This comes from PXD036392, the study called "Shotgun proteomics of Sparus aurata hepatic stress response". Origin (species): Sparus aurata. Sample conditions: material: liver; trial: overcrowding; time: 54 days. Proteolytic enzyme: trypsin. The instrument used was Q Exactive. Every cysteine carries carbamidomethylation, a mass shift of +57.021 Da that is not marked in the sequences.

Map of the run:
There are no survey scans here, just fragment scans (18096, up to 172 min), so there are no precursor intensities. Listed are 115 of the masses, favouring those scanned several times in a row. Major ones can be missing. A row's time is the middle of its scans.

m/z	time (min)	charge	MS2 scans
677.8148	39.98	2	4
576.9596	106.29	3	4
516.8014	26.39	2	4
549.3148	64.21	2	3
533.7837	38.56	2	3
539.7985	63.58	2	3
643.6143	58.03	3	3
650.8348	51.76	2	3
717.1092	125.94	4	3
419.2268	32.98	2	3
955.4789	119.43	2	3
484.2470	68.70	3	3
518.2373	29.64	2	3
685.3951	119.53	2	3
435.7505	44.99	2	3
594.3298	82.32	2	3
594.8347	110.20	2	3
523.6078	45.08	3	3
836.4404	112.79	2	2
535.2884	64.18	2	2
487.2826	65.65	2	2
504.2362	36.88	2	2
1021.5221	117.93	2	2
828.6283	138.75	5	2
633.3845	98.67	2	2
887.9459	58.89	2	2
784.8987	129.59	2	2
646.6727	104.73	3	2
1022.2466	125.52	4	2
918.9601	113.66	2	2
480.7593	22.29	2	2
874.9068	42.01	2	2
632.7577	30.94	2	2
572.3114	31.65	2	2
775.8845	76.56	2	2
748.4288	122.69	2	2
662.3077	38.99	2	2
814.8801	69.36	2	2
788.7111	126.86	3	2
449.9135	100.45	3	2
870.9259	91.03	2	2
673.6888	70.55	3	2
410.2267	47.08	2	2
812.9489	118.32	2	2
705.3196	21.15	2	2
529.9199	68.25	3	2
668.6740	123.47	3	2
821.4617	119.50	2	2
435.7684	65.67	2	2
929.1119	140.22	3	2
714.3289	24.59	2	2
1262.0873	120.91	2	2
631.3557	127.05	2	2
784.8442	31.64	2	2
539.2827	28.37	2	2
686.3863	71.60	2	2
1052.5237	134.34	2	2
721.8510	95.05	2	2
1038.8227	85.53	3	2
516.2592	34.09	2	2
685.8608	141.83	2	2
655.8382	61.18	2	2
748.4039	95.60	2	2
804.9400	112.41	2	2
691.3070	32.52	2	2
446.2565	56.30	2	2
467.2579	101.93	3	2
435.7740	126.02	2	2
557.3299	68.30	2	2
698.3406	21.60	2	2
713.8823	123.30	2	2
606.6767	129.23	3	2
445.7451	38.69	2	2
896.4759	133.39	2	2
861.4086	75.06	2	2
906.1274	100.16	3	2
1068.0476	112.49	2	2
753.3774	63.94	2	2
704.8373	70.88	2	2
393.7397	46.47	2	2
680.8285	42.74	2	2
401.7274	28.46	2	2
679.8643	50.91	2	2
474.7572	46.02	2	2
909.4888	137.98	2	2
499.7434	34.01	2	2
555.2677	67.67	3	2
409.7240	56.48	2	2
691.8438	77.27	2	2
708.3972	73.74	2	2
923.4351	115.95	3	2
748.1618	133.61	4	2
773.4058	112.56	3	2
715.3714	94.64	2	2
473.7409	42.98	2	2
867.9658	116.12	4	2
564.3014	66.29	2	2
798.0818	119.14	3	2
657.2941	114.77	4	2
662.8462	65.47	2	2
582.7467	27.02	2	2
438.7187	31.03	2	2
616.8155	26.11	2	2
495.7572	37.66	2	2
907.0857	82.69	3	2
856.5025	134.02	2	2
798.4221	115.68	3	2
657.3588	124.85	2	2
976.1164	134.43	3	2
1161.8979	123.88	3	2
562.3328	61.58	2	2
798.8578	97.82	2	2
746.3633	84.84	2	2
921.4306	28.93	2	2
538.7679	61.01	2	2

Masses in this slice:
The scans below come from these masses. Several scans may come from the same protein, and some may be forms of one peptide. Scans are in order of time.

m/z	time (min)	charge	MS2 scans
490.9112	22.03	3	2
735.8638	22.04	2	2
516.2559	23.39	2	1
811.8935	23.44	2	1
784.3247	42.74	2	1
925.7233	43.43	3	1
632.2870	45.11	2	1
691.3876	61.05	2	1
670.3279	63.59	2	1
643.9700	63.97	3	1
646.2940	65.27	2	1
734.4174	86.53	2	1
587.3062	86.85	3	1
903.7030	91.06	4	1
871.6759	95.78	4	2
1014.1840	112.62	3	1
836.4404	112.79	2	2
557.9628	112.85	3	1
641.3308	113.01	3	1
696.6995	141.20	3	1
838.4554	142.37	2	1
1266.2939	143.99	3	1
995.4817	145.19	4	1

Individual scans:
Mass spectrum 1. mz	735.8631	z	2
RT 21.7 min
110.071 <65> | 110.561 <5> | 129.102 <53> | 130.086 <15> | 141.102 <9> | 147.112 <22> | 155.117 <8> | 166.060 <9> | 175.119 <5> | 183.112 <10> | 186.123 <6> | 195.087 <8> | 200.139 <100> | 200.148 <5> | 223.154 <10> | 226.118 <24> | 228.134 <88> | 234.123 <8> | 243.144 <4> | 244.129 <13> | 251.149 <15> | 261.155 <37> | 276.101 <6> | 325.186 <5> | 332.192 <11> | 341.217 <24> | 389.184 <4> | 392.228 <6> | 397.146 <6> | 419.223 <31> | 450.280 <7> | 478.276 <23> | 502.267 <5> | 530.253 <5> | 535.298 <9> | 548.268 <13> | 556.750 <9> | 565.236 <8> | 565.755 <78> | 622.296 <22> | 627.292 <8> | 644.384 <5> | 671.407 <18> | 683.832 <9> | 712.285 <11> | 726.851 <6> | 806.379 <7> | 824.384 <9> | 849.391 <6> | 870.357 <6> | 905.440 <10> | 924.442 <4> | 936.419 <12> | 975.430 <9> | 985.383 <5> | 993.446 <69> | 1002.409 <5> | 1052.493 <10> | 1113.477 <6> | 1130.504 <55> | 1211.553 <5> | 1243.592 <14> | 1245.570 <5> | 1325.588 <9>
Proposed peptides:
1. NIIHGSDSVESANK, probability 99%
Protein: Nucleoside diphosphate kinase (LOC115571334, A0A671VSM6)
Identified fragments: imm(H) 110.071; y1-H2O 129.102; y1-NH3 130.086; y1 147.112; internal-HG 195.087; a2 200.139; internal-IH-CO 223.154; b2 228.134; y2-H2O 243.144; y2-NH3 244.129; internal-IH 251.149; y2 261.155; y3 332.192; b3 341.217; internal-HGSD 397.146; y4 419.223; a4 450.280; b4 478.276; y5-H2O 530.253; b5 535.298; y5 548.268; y11-H2O^2 556.750; y11^2 565.755; y12^2 622.296; precursor-H2O^2 726.851; b8-H2O 806.379; b8 824.384; y8 849.391; b9-H2O 905.440; y9 936.419; y10-H2O 975.430; y10 993.446; b10 1052.493; y11-NH3 1113.477; y11 1130.504; y12 1243.592

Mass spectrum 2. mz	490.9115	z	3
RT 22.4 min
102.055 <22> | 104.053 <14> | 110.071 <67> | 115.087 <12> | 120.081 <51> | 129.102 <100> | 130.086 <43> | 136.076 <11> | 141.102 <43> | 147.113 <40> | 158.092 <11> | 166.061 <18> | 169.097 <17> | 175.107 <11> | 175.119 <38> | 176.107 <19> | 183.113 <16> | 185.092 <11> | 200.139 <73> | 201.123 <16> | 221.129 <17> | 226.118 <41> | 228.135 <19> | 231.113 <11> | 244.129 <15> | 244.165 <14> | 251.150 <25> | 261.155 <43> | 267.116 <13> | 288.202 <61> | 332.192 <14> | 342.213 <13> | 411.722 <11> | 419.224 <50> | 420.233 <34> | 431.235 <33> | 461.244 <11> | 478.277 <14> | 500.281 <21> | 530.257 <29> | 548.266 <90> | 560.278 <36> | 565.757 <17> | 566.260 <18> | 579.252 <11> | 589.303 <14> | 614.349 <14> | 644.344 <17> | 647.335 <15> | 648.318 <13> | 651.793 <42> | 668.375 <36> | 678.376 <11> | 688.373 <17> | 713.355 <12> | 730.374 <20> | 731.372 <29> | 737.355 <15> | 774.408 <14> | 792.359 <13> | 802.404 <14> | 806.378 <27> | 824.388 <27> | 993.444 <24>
Same neutral mass as scan 1, in a different charge state. Recurring here: scan 1's b8, y1, y2, y3, y4, y5, y10 and y11^2.
Proposed peptides:
1. NIIHGSDSVESANK, probability 99%
Protein: Nucleoside diphosphate kinase (LOC115571334, A0A671VSM6)
Identified fragments: imm(E) 102.055; imm(H) 110.071; y1-H2O 129.102; y1-NH3 130.086; y1 147.113; a2 200.139; b2 228.135; y2-NH3 244.129; y2 261.155; y3 332.192; y4 419.224; b4 478.277; y5-H2O 530.257; y5 548.266; y11^2 565.757; y11^2 isotope 566.260; y6 647.335; b7 737.355; b8-H2O 806.378; b8 824.388; y10 993.444

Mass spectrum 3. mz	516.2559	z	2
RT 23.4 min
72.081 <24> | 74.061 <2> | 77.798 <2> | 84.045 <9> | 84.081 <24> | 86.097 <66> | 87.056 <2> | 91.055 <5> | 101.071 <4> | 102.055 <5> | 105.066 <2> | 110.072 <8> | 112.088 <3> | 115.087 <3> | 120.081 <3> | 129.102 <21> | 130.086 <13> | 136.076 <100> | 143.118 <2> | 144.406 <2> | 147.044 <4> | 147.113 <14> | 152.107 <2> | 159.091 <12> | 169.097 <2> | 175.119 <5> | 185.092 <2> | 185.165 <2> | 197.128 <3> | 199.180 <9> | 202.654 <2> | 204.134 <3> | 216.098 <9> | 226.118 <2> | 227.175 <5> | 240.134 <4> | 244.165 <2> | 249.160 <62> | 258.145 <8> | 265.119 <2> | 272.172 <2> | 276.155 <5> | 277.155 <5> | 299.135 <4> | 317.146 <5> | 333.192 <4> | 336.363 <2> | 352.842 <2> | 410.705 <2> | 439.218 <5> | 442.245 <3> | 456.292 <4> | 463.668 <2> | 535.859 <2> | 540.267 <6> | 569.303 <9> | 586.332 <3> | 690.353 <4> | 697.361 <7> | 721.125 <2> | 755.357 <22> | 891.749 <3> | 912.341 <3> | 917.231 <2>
Proposed peptides:
1. YISQTYEK, probability 98%
Protein: IQ motif containing GTPase activating protein 2 (IQGAP2, A0A671TM12)
Identified fragments: imm(T) 74.061; imm(E-H2O) 84.045; imm(K-NH3) 84.081; imm(L/I) 86.097; imm(Q) 101.071; imm(E) 102.055; y1-H2O 129.102; y1-NH3 130.086; imm(Y) 136.076; y1 147.113; internal-SQ 216.098; a2 249.160; y2-H2O 258.145; internal-TY 265.119; y2 276.155; b2 277.155; internal-SQT-H2O 299.135; internal-SQT 317.146; y3 439.218; y4 540.267; y6 755.357

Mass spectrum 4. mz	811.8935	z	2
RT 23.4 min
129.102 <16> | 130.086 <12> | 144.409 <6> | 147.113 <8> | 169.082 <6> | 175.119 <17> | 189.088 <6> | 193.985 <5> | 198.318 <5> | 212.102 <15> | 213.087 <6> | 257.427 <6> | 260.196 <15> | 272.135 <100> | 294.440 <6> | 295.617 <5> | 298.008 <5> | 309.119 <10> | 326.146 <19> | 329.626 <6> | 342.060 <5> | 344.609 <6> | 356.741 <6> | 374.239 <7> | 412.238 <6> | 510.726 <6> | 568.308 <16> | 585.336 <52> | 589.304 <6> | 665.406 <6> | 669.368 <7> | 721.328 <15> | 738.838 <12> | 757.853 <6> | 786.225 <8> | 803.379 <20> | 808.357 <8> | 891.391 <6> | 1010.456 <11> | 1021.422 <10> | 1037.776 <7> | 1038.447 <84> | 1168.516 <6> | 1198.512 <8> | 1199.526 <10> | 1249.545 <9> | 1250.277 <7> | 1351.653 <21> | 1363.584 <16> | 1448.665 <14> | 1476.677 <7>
Proposed peptides:
1. RN[Deamidated]GQTYSTEPNNLK, probability 99%
Protein: Large ribosomal subunit protein eL28 (RPL28, A0A671XNM6)
Identified fragments: y1-H2O 129.102; y1-NH3 130.086; y1 147.113; internal-ST 189.088; internal-PN 212.102; y2 260.196; b2 272.135; internal-PNN 326.146; y3 374.239; b9-H2O^2 510.726; y5-NH3 568.308; y5 585.336; b6 721.328; b13^2 738.838; precursor-NH3^2 803.379; b7 808.357; b8-H2O 891.391; a9 1010.456; b9-NH3 1021.422; b9 1038.447; b11 1249.545; y12 1351.653; b12 1363.584; y13-H2O 1448.665; b13 1476.677

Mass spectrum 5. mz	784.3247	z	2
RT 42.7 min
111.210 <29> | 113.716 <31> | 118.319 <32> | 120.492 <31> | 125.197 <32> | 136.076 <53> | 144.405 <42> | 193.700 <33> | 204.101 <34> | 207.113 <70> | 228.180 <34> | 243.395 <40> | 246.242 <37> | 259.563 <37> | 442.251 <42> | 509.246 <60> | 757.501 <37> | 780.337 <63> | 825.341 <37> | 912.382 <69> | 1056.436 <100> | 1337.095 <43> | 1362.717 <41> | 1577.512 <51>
Proposed peptides:
1. SFGGYGSSSNN[Deamidated]GGYGR, probability 85%
Protein: Heterogeneous nuclear ribonucleoprotein A1b (HNRNPA1L2, A0A671X7L2)
Identified fragments: imm(Y) 136.076; a2 207.113; y5 509.246; y8 825.341; y9 912.382; y11 1056.436

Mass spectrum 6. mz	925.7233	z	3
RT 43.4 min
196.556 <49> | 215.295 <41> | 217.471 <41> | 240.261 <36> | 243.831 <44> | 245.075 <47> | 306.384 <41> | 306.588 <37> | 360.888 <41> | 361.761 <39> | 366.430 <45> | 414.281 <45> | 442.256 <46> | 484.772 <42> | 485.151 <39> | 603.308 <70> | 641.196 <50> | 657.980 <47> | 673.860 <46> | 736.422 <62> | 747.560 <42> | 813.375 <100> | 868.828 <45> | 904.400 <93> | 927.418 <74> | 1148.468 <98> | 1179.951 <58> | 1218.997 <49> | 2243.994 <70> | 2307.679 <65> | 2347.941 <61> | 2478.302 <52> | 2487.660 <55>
Proposed peptides:
1. DSDREPLNQGEEEQDEDGEEEAVR, probability 60%
Protein: Lysosomal dipeptide transporter MFSD1 (mfsd1l, A0A671WWR1), if the peptide is right
Identified fragments: y5 603.308; b7 813.375; y8 904.400; b8 927.418; y10 1148.468

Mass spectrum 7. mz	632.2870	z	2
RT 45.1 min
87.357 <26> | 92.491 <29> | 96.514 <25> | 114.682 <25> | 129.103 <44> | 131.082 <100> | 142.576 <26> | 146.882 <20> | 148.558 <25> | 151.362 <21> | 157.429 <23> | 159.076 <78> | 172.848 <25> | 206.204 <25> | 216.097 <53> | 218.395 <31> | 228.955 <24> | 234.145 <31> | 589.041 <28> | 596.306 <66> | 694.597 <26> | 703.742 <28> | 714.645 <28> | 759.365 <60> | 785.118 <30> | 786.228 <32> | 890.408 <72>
Proposed peptides:
1. SASQMYTNFSK, probability 99%
Protein: Perilipin (PLIN2, A0A671YVB0)
Identified fragments: y1-H2O 129.103; a2 131.082; b2 159.076; internal-SQ 216.097; y2 234.145; y5 596.306; y6 759.365; y7 890.408

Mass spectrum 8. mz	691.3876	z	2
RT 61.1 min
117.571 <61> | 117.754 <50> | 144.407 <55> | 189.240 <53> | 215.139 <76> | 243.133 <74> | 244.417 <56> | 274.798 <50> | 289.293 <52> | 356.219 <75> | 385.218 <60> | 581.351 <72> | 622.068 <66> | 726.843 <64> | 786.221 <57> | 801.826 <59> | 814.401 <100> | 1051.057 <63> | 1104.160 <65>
Proposed peptides:
1. EIIVISNDITHK, probability 90%
Protein: acetyl-CoA carboxylase (ACACA, A0A671USZ3)
Identified fragments: a2 215.139; b2 243.133; b3 356.219; y3 385.218; y7 814.401

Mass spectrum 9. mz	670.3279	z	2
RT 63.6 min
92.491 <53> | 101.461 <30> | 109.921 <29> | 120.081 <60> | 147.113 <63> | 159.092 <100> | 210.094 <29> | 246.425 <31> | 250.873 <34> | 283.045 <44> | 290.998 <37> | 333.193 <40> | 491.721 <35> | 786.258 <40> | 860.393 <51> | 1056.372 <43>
Proposed peptides:
1. VRENMTEFWK, probability 90%
Protein: phosphoethanolamine N-methyltransferase (pmt, A0A671VYI3)
Identified fragments: imm(F) 120.081; y1 147.113; imm(W) 159.092; y2 333.193; b7 860.393

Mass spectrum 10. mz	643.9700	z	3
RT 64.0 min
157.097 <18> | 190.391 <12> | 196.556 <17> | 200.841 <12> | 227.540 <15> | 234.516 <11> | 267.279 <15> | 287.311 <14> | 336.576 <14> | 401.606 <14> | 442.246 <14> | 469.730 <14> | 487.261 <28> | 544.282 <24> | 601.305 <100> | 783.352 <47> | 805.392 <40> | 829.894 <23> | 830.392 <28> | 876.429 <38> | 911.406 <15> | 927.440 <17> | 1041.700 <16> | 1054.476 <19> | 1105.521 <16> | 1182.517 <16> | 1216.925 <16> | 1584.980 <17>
Proposed peptides:
1. GVDPNRNWDAGFGGPGASR, probability 90%
Protein: Carboxypeptidase A4 (CPA2, A0A671TW43)
Identified fragments: b2 157.097; y5 487.261; y6 544.282; y7 601.305; internal-PNRNWD 783.352; y9 805.392; y16^2 829.894; y16^2 isotope 830.392; y10 876.429; b9 1054.476; b11 1182.517

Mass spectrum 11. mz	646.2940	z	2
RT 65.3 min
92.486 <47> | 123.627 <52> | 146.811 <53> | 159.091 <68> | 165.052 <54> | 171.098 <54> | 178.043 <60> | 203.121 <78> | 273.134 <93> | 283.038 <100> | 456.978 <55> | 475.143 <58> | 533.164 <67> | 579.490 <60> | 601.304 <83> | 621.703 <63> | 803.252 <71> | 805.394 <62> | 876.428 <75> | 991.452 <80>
Relative to scan 10, the neutral mass is about 638.31 Da lighter. The peaks in common include that scan's y7, y9 and y10.
Proposed peptides:
1. NWDAGFGGPGASR, probability 90%
Protein: Carboxypeptidase A4 (CPA2, A0A671TW43)
Identified fragments: imm(W) 159.091; a2 273.134; y7 601.304; y9 805.394; y10 876.428; y11 991.452

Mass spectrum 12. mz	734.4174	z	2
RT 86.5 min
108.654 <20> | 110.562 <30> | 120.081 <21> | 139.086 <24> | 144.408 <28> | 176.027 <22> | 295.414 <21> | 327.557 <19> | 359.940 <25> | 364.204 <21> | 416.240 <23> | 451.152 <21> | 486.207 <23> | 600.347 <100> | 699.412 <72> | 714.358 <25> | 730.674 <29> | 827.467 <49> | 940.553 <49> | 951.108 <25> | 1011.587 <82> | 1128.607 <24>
Proposed peptides:
1. NTLQALQVPSAGLR, probability 90%
Protein: IQ motif containing GTPase activating protein 2 (IQGAP2, A0A671TM12)
Identified fragments: y6 600.347; y7 699.412; y8 827.467; y9 940.553; y10 1011.587

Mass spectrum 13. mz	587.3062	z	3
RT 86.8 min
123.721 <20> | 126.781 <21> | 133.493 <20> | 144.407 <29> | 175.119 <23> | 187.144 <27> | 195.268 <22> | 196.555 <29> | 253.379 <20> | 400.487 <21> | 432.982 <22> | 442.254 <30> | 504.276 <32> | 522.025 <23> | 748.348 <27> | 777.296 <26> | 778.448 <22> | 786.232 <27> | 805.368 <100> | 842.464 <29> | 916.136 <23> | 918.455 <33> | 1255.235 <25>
Proposed peptides:
1. PLKPMQFLGDEETVR, probability 90%
Protein: Phosphoglycerate mutase (LOC115596456, A0A671YQM0)
Identified fragments: y1 175.119; y4 504.276; y6 748.348; y7 805.368; b7 842.464; y8 918.455

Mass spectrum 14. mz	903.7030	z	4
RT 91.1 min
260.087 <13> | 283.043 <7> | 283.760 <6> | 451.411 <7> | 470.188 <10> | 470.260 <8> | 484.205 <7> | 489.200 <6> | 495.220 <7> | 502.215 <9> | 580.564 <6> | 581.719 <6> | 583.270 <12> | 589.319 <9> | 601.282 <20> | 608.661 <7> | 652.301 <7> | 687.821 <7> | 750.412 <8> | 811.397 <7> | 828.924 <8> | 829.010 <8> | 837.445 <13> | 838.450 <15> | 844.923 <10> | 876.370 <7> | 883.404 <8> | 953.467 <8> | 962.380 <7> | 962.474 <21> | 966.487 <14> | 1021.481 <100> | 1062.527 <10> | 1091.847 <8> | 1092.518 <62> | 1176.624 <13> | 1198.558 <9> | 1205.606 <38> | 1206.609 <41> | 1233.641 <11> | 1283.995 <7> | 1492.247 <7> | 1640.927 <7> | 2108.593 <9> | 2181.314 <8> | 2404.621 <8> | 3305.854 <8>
Proposed peptides:
1. KMEQHGATPAFKPPSSSAAPPSSSGPIESTFDVIR, probability 60%
Protein: Hydroxysteroid dehydrogenase-like protein 2 (HSDL2, A0A671W370), if the peptide is right
Identified fragments: y6 750.412; y7 837.445; y16^2 844.923; b8 883.404; b19-H2O^2 953.467; b19^2 962.474; y8 966.487; y10 1176.624; b11 1198.558; y11 1233.641

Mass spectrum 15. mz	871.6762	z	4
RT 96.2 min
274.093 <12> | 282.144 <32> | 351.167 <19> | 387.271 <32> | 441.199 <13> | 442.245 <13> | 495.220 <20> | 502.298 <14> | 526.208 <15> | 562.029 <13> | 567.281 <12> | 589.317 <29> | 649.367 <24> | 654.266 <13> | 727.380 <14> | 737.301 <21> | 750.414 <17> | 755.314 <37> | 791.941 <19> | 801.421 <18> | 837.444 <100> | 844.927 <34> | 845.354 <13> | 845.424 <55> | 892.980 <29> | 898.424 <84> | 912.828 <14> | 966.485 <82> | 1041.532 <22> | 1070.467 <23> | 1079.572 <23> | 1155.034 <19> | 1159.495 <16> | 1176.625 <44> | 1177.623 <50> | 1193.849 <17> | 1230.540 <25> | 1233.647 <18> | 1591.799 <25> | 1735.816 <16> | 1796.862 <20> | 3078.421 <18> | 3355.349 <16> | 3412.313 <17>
Proposed peptides:
1. MEQHGATPAFKPPSSSAAPPSSSGPIESTFDVIR, probability 90%
Protein: Hydroxysteroid dehydrogenase-like protein 2 (HSDL2, A0A671W370)
Identified fragments: internal-PPS 282.144; y3 387.271; y4 502.298; b4 526.208; y5 649.367; b6 654.266; b7-H2O 737.301; y6 750.414; b7 755.314; y7 837.444; y16^2 844.927; y16^2 isotope 845.424; b18^2 898.424; y8 966.485; b10 1070.467; y9 1079.572; y10 1176.625; y10 isotope 1177.623; y11 1233.647; y15 1591.799

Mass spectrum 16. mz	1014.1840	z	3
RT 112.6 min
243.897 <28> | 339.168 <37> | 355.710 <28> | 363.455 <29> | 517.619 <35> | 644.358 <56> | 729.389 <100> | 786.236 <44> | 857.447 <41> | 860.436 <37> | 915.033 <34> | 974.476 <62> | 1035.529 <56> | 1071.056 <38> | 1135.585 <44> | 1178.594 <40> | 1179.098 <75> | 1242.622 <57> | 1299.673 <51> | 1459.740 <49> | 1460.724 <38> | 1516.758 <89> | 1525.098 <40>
Proposed peptides:
1. EVQSLQSQALALTQEDAGLAEVDGQQRR, probability 60%
Protein: Spectrin beta chain (SPTBN2, A0A671YL93), if the peptide is right
Identified fragments: b3-H2O 339.168; y5 644.358; y19^2 1035.529; y20^2 1071.056; y22^2 1178.594; y22^2 isotope 1179.098; y23^2 1242.622; y12 1299.673

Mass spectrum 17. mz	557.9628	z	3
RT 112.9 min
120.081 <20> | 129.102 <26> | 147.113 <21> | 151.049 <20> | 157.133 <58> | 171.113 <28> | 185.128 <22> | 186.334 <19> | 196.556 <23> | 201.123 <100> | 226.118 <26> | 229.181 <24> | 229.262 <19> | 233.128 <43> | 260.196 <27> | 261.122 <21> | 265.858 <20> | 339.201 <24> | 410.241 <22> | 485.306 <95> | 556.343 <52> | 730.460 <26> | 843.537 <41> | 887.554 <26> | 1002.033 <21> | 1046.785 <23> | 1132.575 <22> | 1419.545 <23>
Proposed peptides:
1. ALPYWNEEIAPQIK, probability 90%
Protein: Phosphoglycerate mutase (LOC115596456, A0A671YQM0)
Identified fragments: y1-H2O 129.102; y1 147.113; a2 157.133; b2 185.128; y2 260.196; internal-PQI 339.201; internal-IAPQ 410.241; y4 485.306; y5 556.343

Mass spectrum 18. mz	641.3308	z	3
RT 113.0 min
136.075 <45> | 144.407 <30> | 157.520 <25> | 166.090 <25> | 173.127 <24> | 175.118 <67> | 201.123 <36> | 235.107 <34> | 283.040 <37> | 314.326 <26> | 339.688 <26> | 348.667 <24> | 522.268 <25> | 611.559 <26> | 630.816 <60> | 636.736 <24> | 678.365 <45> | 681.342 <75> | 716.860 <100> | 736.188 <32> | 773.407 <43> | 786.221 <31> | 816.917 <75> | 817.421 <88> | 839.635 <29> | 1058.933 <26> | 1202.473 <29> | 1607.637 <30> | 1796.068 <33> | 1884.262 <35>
Proposed peptides:
1. AAFSLATPEQIDEAFRR, probability 90%
Protein: Kynurenine/alpha-aminoadipate aminotransferase, mitochondrial (AADAT, A0A671W4D8)
Identified fragments: internal-SL-CO 173.127; y1 175.118; internal-SL 201.123; internal-FS 235.107; y5^2 339.688; y10^2 630.816; y5 678.365; y11^2 681.342; y12^2 716.860; y13^2 773.407; y14^2 816.917; y14^2 isotope 817.421

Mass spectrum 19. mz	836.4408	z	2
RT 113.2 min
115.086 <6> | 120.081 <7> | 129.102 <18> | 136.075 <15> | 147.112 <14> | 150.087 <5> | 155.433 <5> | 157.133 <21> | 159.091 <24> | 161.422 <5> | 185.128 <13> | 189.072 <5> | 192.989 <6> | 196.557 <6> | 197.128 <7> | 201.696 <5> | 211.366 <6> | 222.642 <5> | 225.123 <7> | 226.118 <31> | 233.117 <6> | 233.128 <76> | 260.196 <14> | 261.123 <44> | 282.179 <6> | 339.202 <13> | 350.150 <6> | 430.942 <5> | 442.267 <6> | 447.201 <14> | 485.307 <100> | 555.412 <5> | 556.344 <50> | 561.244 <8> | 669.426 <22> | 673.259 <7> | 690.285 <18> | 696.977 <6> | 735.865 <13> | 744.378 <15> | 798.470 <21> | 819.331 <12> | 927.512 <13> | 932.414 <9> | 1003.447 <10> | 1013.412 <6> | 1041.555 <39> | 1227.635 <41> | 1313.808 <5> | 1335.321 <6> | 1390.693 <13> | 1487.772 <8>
Same neutral mass as scan 17, at another charge and at about the same time. Shared peaks include scan 17's b2, y1, y2, y4 and y5.
Proposed peptides:
1. ALPYWNEEIAPQIK, probability 99%
Protein: Phosphoglycerate mutase (LOC115596456, A0A671YQM0)
Identified fragments: y1-H2O 129.102; imm(Y) 136.075; y1 147.112; a2 157.133; imm(W) 159.091; b2 185.128; internal-PQ 226.118; internal-PY-CO 233.128; y2 260.196; internal-PY 261.123; b3 282.179; internal-PQI 339.202; internal-YW 350.150; internal-PYW 447.201; y4 485.307; y5 556.344; internal-PYWN 561.244; y6 669.426; internal-PYWNE 690.285; y12-NH3^2 735.865; y12^2 744.378; y7 798.470; internal-PYWNEE 819.331; y8 927.512; b8 1003.447; y9 1041.555; y10 1227.635; y11 1390.693

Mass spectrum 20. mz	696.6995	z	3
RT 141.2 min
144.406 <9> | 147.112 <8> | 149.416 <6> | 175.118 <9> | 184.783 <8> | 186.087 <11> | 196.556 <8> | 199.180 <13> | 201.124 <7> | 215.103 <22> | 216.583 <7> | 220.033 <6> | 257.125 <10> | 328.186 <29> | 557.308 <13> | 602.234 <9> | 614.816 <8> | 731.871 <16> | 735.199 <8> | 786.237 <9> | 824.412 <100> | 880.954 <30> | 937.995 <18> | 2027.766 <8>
Proposed peptides:
1. VDLLGQAYDELGQLAGNRR, probability 90%
Protein: Spectrin beta chain (SPTBN2, A0A671YL93)
Identified fragments: y1 175.118; internal-GQ 186.087; b2 215.103; internal-GQA 257.125; b3 328.186; y10^2 557.308; y11^2 614.816; y13^2 731.871; y15^2 824.412; y16^2 880.954

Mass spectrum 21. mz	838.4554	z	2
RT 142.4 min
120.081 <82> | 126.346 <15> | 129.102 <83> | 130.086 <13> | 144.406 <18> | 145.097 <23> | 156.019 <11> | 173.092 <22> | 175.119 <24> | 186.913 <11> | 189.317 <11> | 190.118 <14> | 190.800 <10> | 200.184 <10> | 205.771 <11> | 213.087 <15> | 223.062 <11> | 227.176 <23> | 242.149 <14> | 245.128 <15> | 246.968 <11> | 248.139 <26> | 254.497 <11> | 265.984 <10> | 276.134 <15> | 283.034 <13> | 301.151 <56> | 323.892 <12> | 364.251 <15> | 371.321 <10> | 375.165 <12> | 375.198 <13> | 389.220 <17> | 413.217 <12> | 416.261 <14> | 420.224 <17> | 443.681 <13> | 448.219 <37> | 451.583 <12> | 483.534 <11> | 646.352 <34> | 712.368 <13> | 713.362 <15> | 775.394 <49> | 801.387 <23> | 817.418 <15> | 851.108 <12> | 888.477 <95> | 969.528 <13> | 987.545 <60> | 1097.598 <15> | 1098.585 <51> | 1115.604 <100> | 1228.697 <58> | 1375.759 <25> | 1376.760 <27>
Proposed peptides:
1. TAQFIQVIETELQR, probability 99%
Protein: phosphoethanolamine N-methyltransferase (pmt, A0A671VYI3)
Identified fragments: imm(F) 120.081; a2 145.097; b2 173.092; y1 175.119; internal-IQ 242.149; internal-QF-CO 248.139; internal-QF 276.134; b3 301.151; internal-QFI 389.220; y3 416.261; a4 420.224; b4 448.219; y5 646.352; y6 775.394; y7 888.477; y8-H2O 969.528; y8 987.545; y9-H2O 1097.598; y9-NH3 1098.585; y9 1115.604; y10 1228.697; y11 1375.759; y11 isotope 1376.760

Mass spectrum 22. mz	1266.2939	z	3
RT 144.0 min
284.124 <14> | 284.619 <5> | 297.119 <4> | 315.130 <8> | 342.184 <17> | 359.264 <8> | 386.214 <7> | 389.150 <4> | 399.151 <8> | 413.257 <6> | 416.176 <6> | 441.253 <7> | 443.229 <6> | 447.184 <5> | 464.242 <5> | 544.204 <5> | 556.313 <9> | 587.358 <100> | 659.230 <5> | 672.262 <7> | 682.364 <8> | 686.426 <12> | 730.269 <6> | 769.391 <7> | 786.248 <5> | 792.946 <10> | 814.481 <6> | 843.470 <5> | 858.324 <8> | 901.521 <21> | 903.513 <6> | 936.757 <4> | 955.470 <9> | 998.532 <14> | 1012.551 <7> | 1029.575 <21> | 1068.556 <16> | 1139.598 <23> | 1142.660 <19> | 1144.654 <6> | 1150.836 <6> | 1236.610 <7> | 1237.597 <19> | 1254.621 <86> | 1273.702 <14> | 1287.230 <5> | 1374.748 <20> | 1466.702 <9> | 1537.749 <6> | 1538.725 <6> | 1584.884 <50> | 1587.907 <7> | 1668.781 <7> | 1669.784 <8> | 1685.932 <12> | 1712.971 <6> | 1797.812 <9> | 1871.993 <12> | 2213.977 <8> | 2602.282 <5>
Proposed peptides:
1. QTRPAQSWLADPDAMEQGETPLTMLQSQVPMIVK, probability 99%
Protein: Cullin-associated and neddylation-dissociated 1 (CAND1, A0A671W972)
Identified fragments: internal-ADP 284.124; internal-EQG-H2O 297.119; internal-EQG 315.130; internal-PMI 342.184; y3 359.264; b3 386.214; internal-MEQ 389.150; internal-ADPD 399.151; internal-QGET 416.176; internal-VPMI 441.253; internal-PLTM 443.229; internal-PDAME 544.204; internal-PLTML 556.313; y5 587.358; internal-PDAMEQ 672.262; b6 682.364; y6 686.426; b7 769.391; y14^2 792.946; y7 814.481; y15^2 843.470; y8 901.521; b8 955.470; y9-NH3 1012.551; y9 1029.575; b9 1068.556; b10 1139.598; y10 1142.660; b11-H2O 1236.610; b11-NH3 1237.597; b11 1254.621; y11 1273.702; y12 1374.748; b13 1466.702; b14 1537.749; y14 1584.884; b15 1668.781; b15 isotope 1669.784; y15 1685.932; b16 1797.812; y17 1871.993

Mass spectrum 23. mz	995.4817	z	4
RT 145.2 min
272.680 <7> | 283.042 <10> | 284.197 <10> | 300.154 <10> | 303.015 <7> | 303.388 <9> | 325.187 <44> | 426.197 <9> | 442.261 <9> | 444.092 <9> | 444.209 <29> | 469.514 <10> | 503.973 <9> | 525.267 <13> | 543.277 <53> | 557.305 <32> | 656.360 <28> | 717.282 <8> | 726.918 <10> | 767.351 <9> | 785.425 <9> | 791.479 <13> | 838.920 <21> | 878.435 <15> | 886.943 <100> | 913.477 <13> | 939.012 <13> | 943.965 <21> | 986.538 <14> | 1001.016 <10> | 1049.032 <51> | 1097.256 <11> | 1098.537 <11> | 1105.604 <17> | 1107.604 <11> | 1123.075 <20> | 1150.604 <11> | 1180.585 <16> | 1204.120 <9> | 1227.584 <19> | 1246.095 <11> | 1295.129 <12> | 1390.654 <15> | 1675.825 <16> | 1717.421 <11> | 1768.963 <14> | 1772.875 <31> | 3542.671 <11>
Proposed peptides:
1. SGDLAVIQQGEEYVMDFPLNPPTEQDANEFRDIIK, probability 90%
Protein: Phenazine biosynthesis like protein domain containing (PBLD, A0A671YQH4)
Identified fragments: internal-LAV 284.197; internal-DLA 300.154; internal-PLN 325.187; b5-H2O 426.197; b5 444.209; b6-H2O 525.267; b6 543.277; b7 656.360; y6 791.479; y15-NH3^2 878.435; y15^2 886.943; y16^2 943.965; y18^2 1049.032; b11 1098.537; y9 1105.604; b12 1227.584; y22^2 1295.129; b13 1390.654; y14 1675.825; y15 1772.875

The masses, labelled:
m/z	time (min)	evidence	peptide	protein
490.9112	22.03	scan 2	NIIHGSDSVESANK	Nucleoside diphosphate kinase (A0A671VSM6)
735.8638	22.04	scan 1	NIIHGSDSVESANK	Nucleoside diphosphate kinase (A0A671VSM6)
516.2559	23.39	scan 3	YISQTYEK	IQGAP2
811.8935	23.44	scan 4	RN[Deamidated]GQTYSTEPNNLK	RPL28
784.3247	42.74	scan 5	SFGGYGSSSNN[Deamidated]GGYGR	HNRNPA1L2
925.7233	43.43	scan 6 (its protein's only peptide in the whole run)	DSDREPLNQGEEEQDEDGEEEAVR (uncertain)	mfsd1l, if the peptide is right (rests on one peptide)
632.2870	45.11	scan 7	SASQMYTNFSK	PLIN2
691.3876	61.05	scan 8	EIIVISNDITHK	ACACA
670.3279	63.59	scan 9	VRENMTEFWK	pmt
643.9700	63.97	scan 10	GVDPNRNWDAGFGGPGASR	CPA2
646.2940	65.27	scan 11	NWDAGFGGPGASR	CPA2
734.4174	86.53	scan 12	NTLQALQVPSAGLR	IQGAP2
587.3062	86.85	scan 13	PLKPMQFLGDEETVR	Phosphoglycerate mutase (A0A671YQM0)
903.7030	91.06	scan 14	KMEQHGATPAFKPPSSSAAPPSSSGPIESTFDVIR (uncertain)	HSDL2, if the peptide is right
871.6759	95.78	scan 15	MEQHGATPAFKPPSSSAAPPSSSGPIESTFDVIR	HSDL2
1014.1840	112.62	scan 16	EVQSLQSQALALTQEDAGLAEVDGQQRR (uncertain)	SPTBN2, if the peptide is right
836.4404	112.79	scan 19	ALPYWNEEIAPQIK	Phosphoglycerate mutase (A0A671YQM0)
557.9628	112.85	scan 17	ALPYWNEEIAPQIK	Phosphoglycerate mutase (A0A671YQM0)
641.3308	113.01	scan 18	AAFSLATPEQIDEAFRR	AADAT
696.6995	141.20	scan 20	VDLLGQAYDELGQLAGNRR	SPTBN2
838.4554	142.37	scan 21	TAQFIQVIETELQR	pmt
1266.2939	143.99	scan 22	QTRPAQSWLADPDAMEQGETPLTMLQSQVPMIVK	CAND1
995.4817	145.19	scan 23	SGDLAVIQQGEEYVMDFPLNPPTEQDANEFRDIIK	PBLD

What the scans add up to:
- Scans 3 and 12: 2 peptides of IQ motif containing GTPase activating protein 2 (IQGAP2, A0A671TM12). These scans cover residues 650-663 and 1256-1263 of its 1662 residues.
- Scans 9 and 21: 2 peptides of phosphoethanolamine N-methyltransferase (pmt, A0A671VYI3). These scans cover residues 4-13 and 433-446 of its 492 residues.
- Scans 10 and 11: 2 peptides of Carboxypeptidase A4 (CPA2, A0A671TW43). These scans cover residues 283-301 of its 452 residues.
- Scans 13, 17 and 19: 2 peptides of Phosphoglycerate mutase (LOC115596456, A0A671YQM0). These scans cover residues 163-176 and 226-240 of its 254 residues.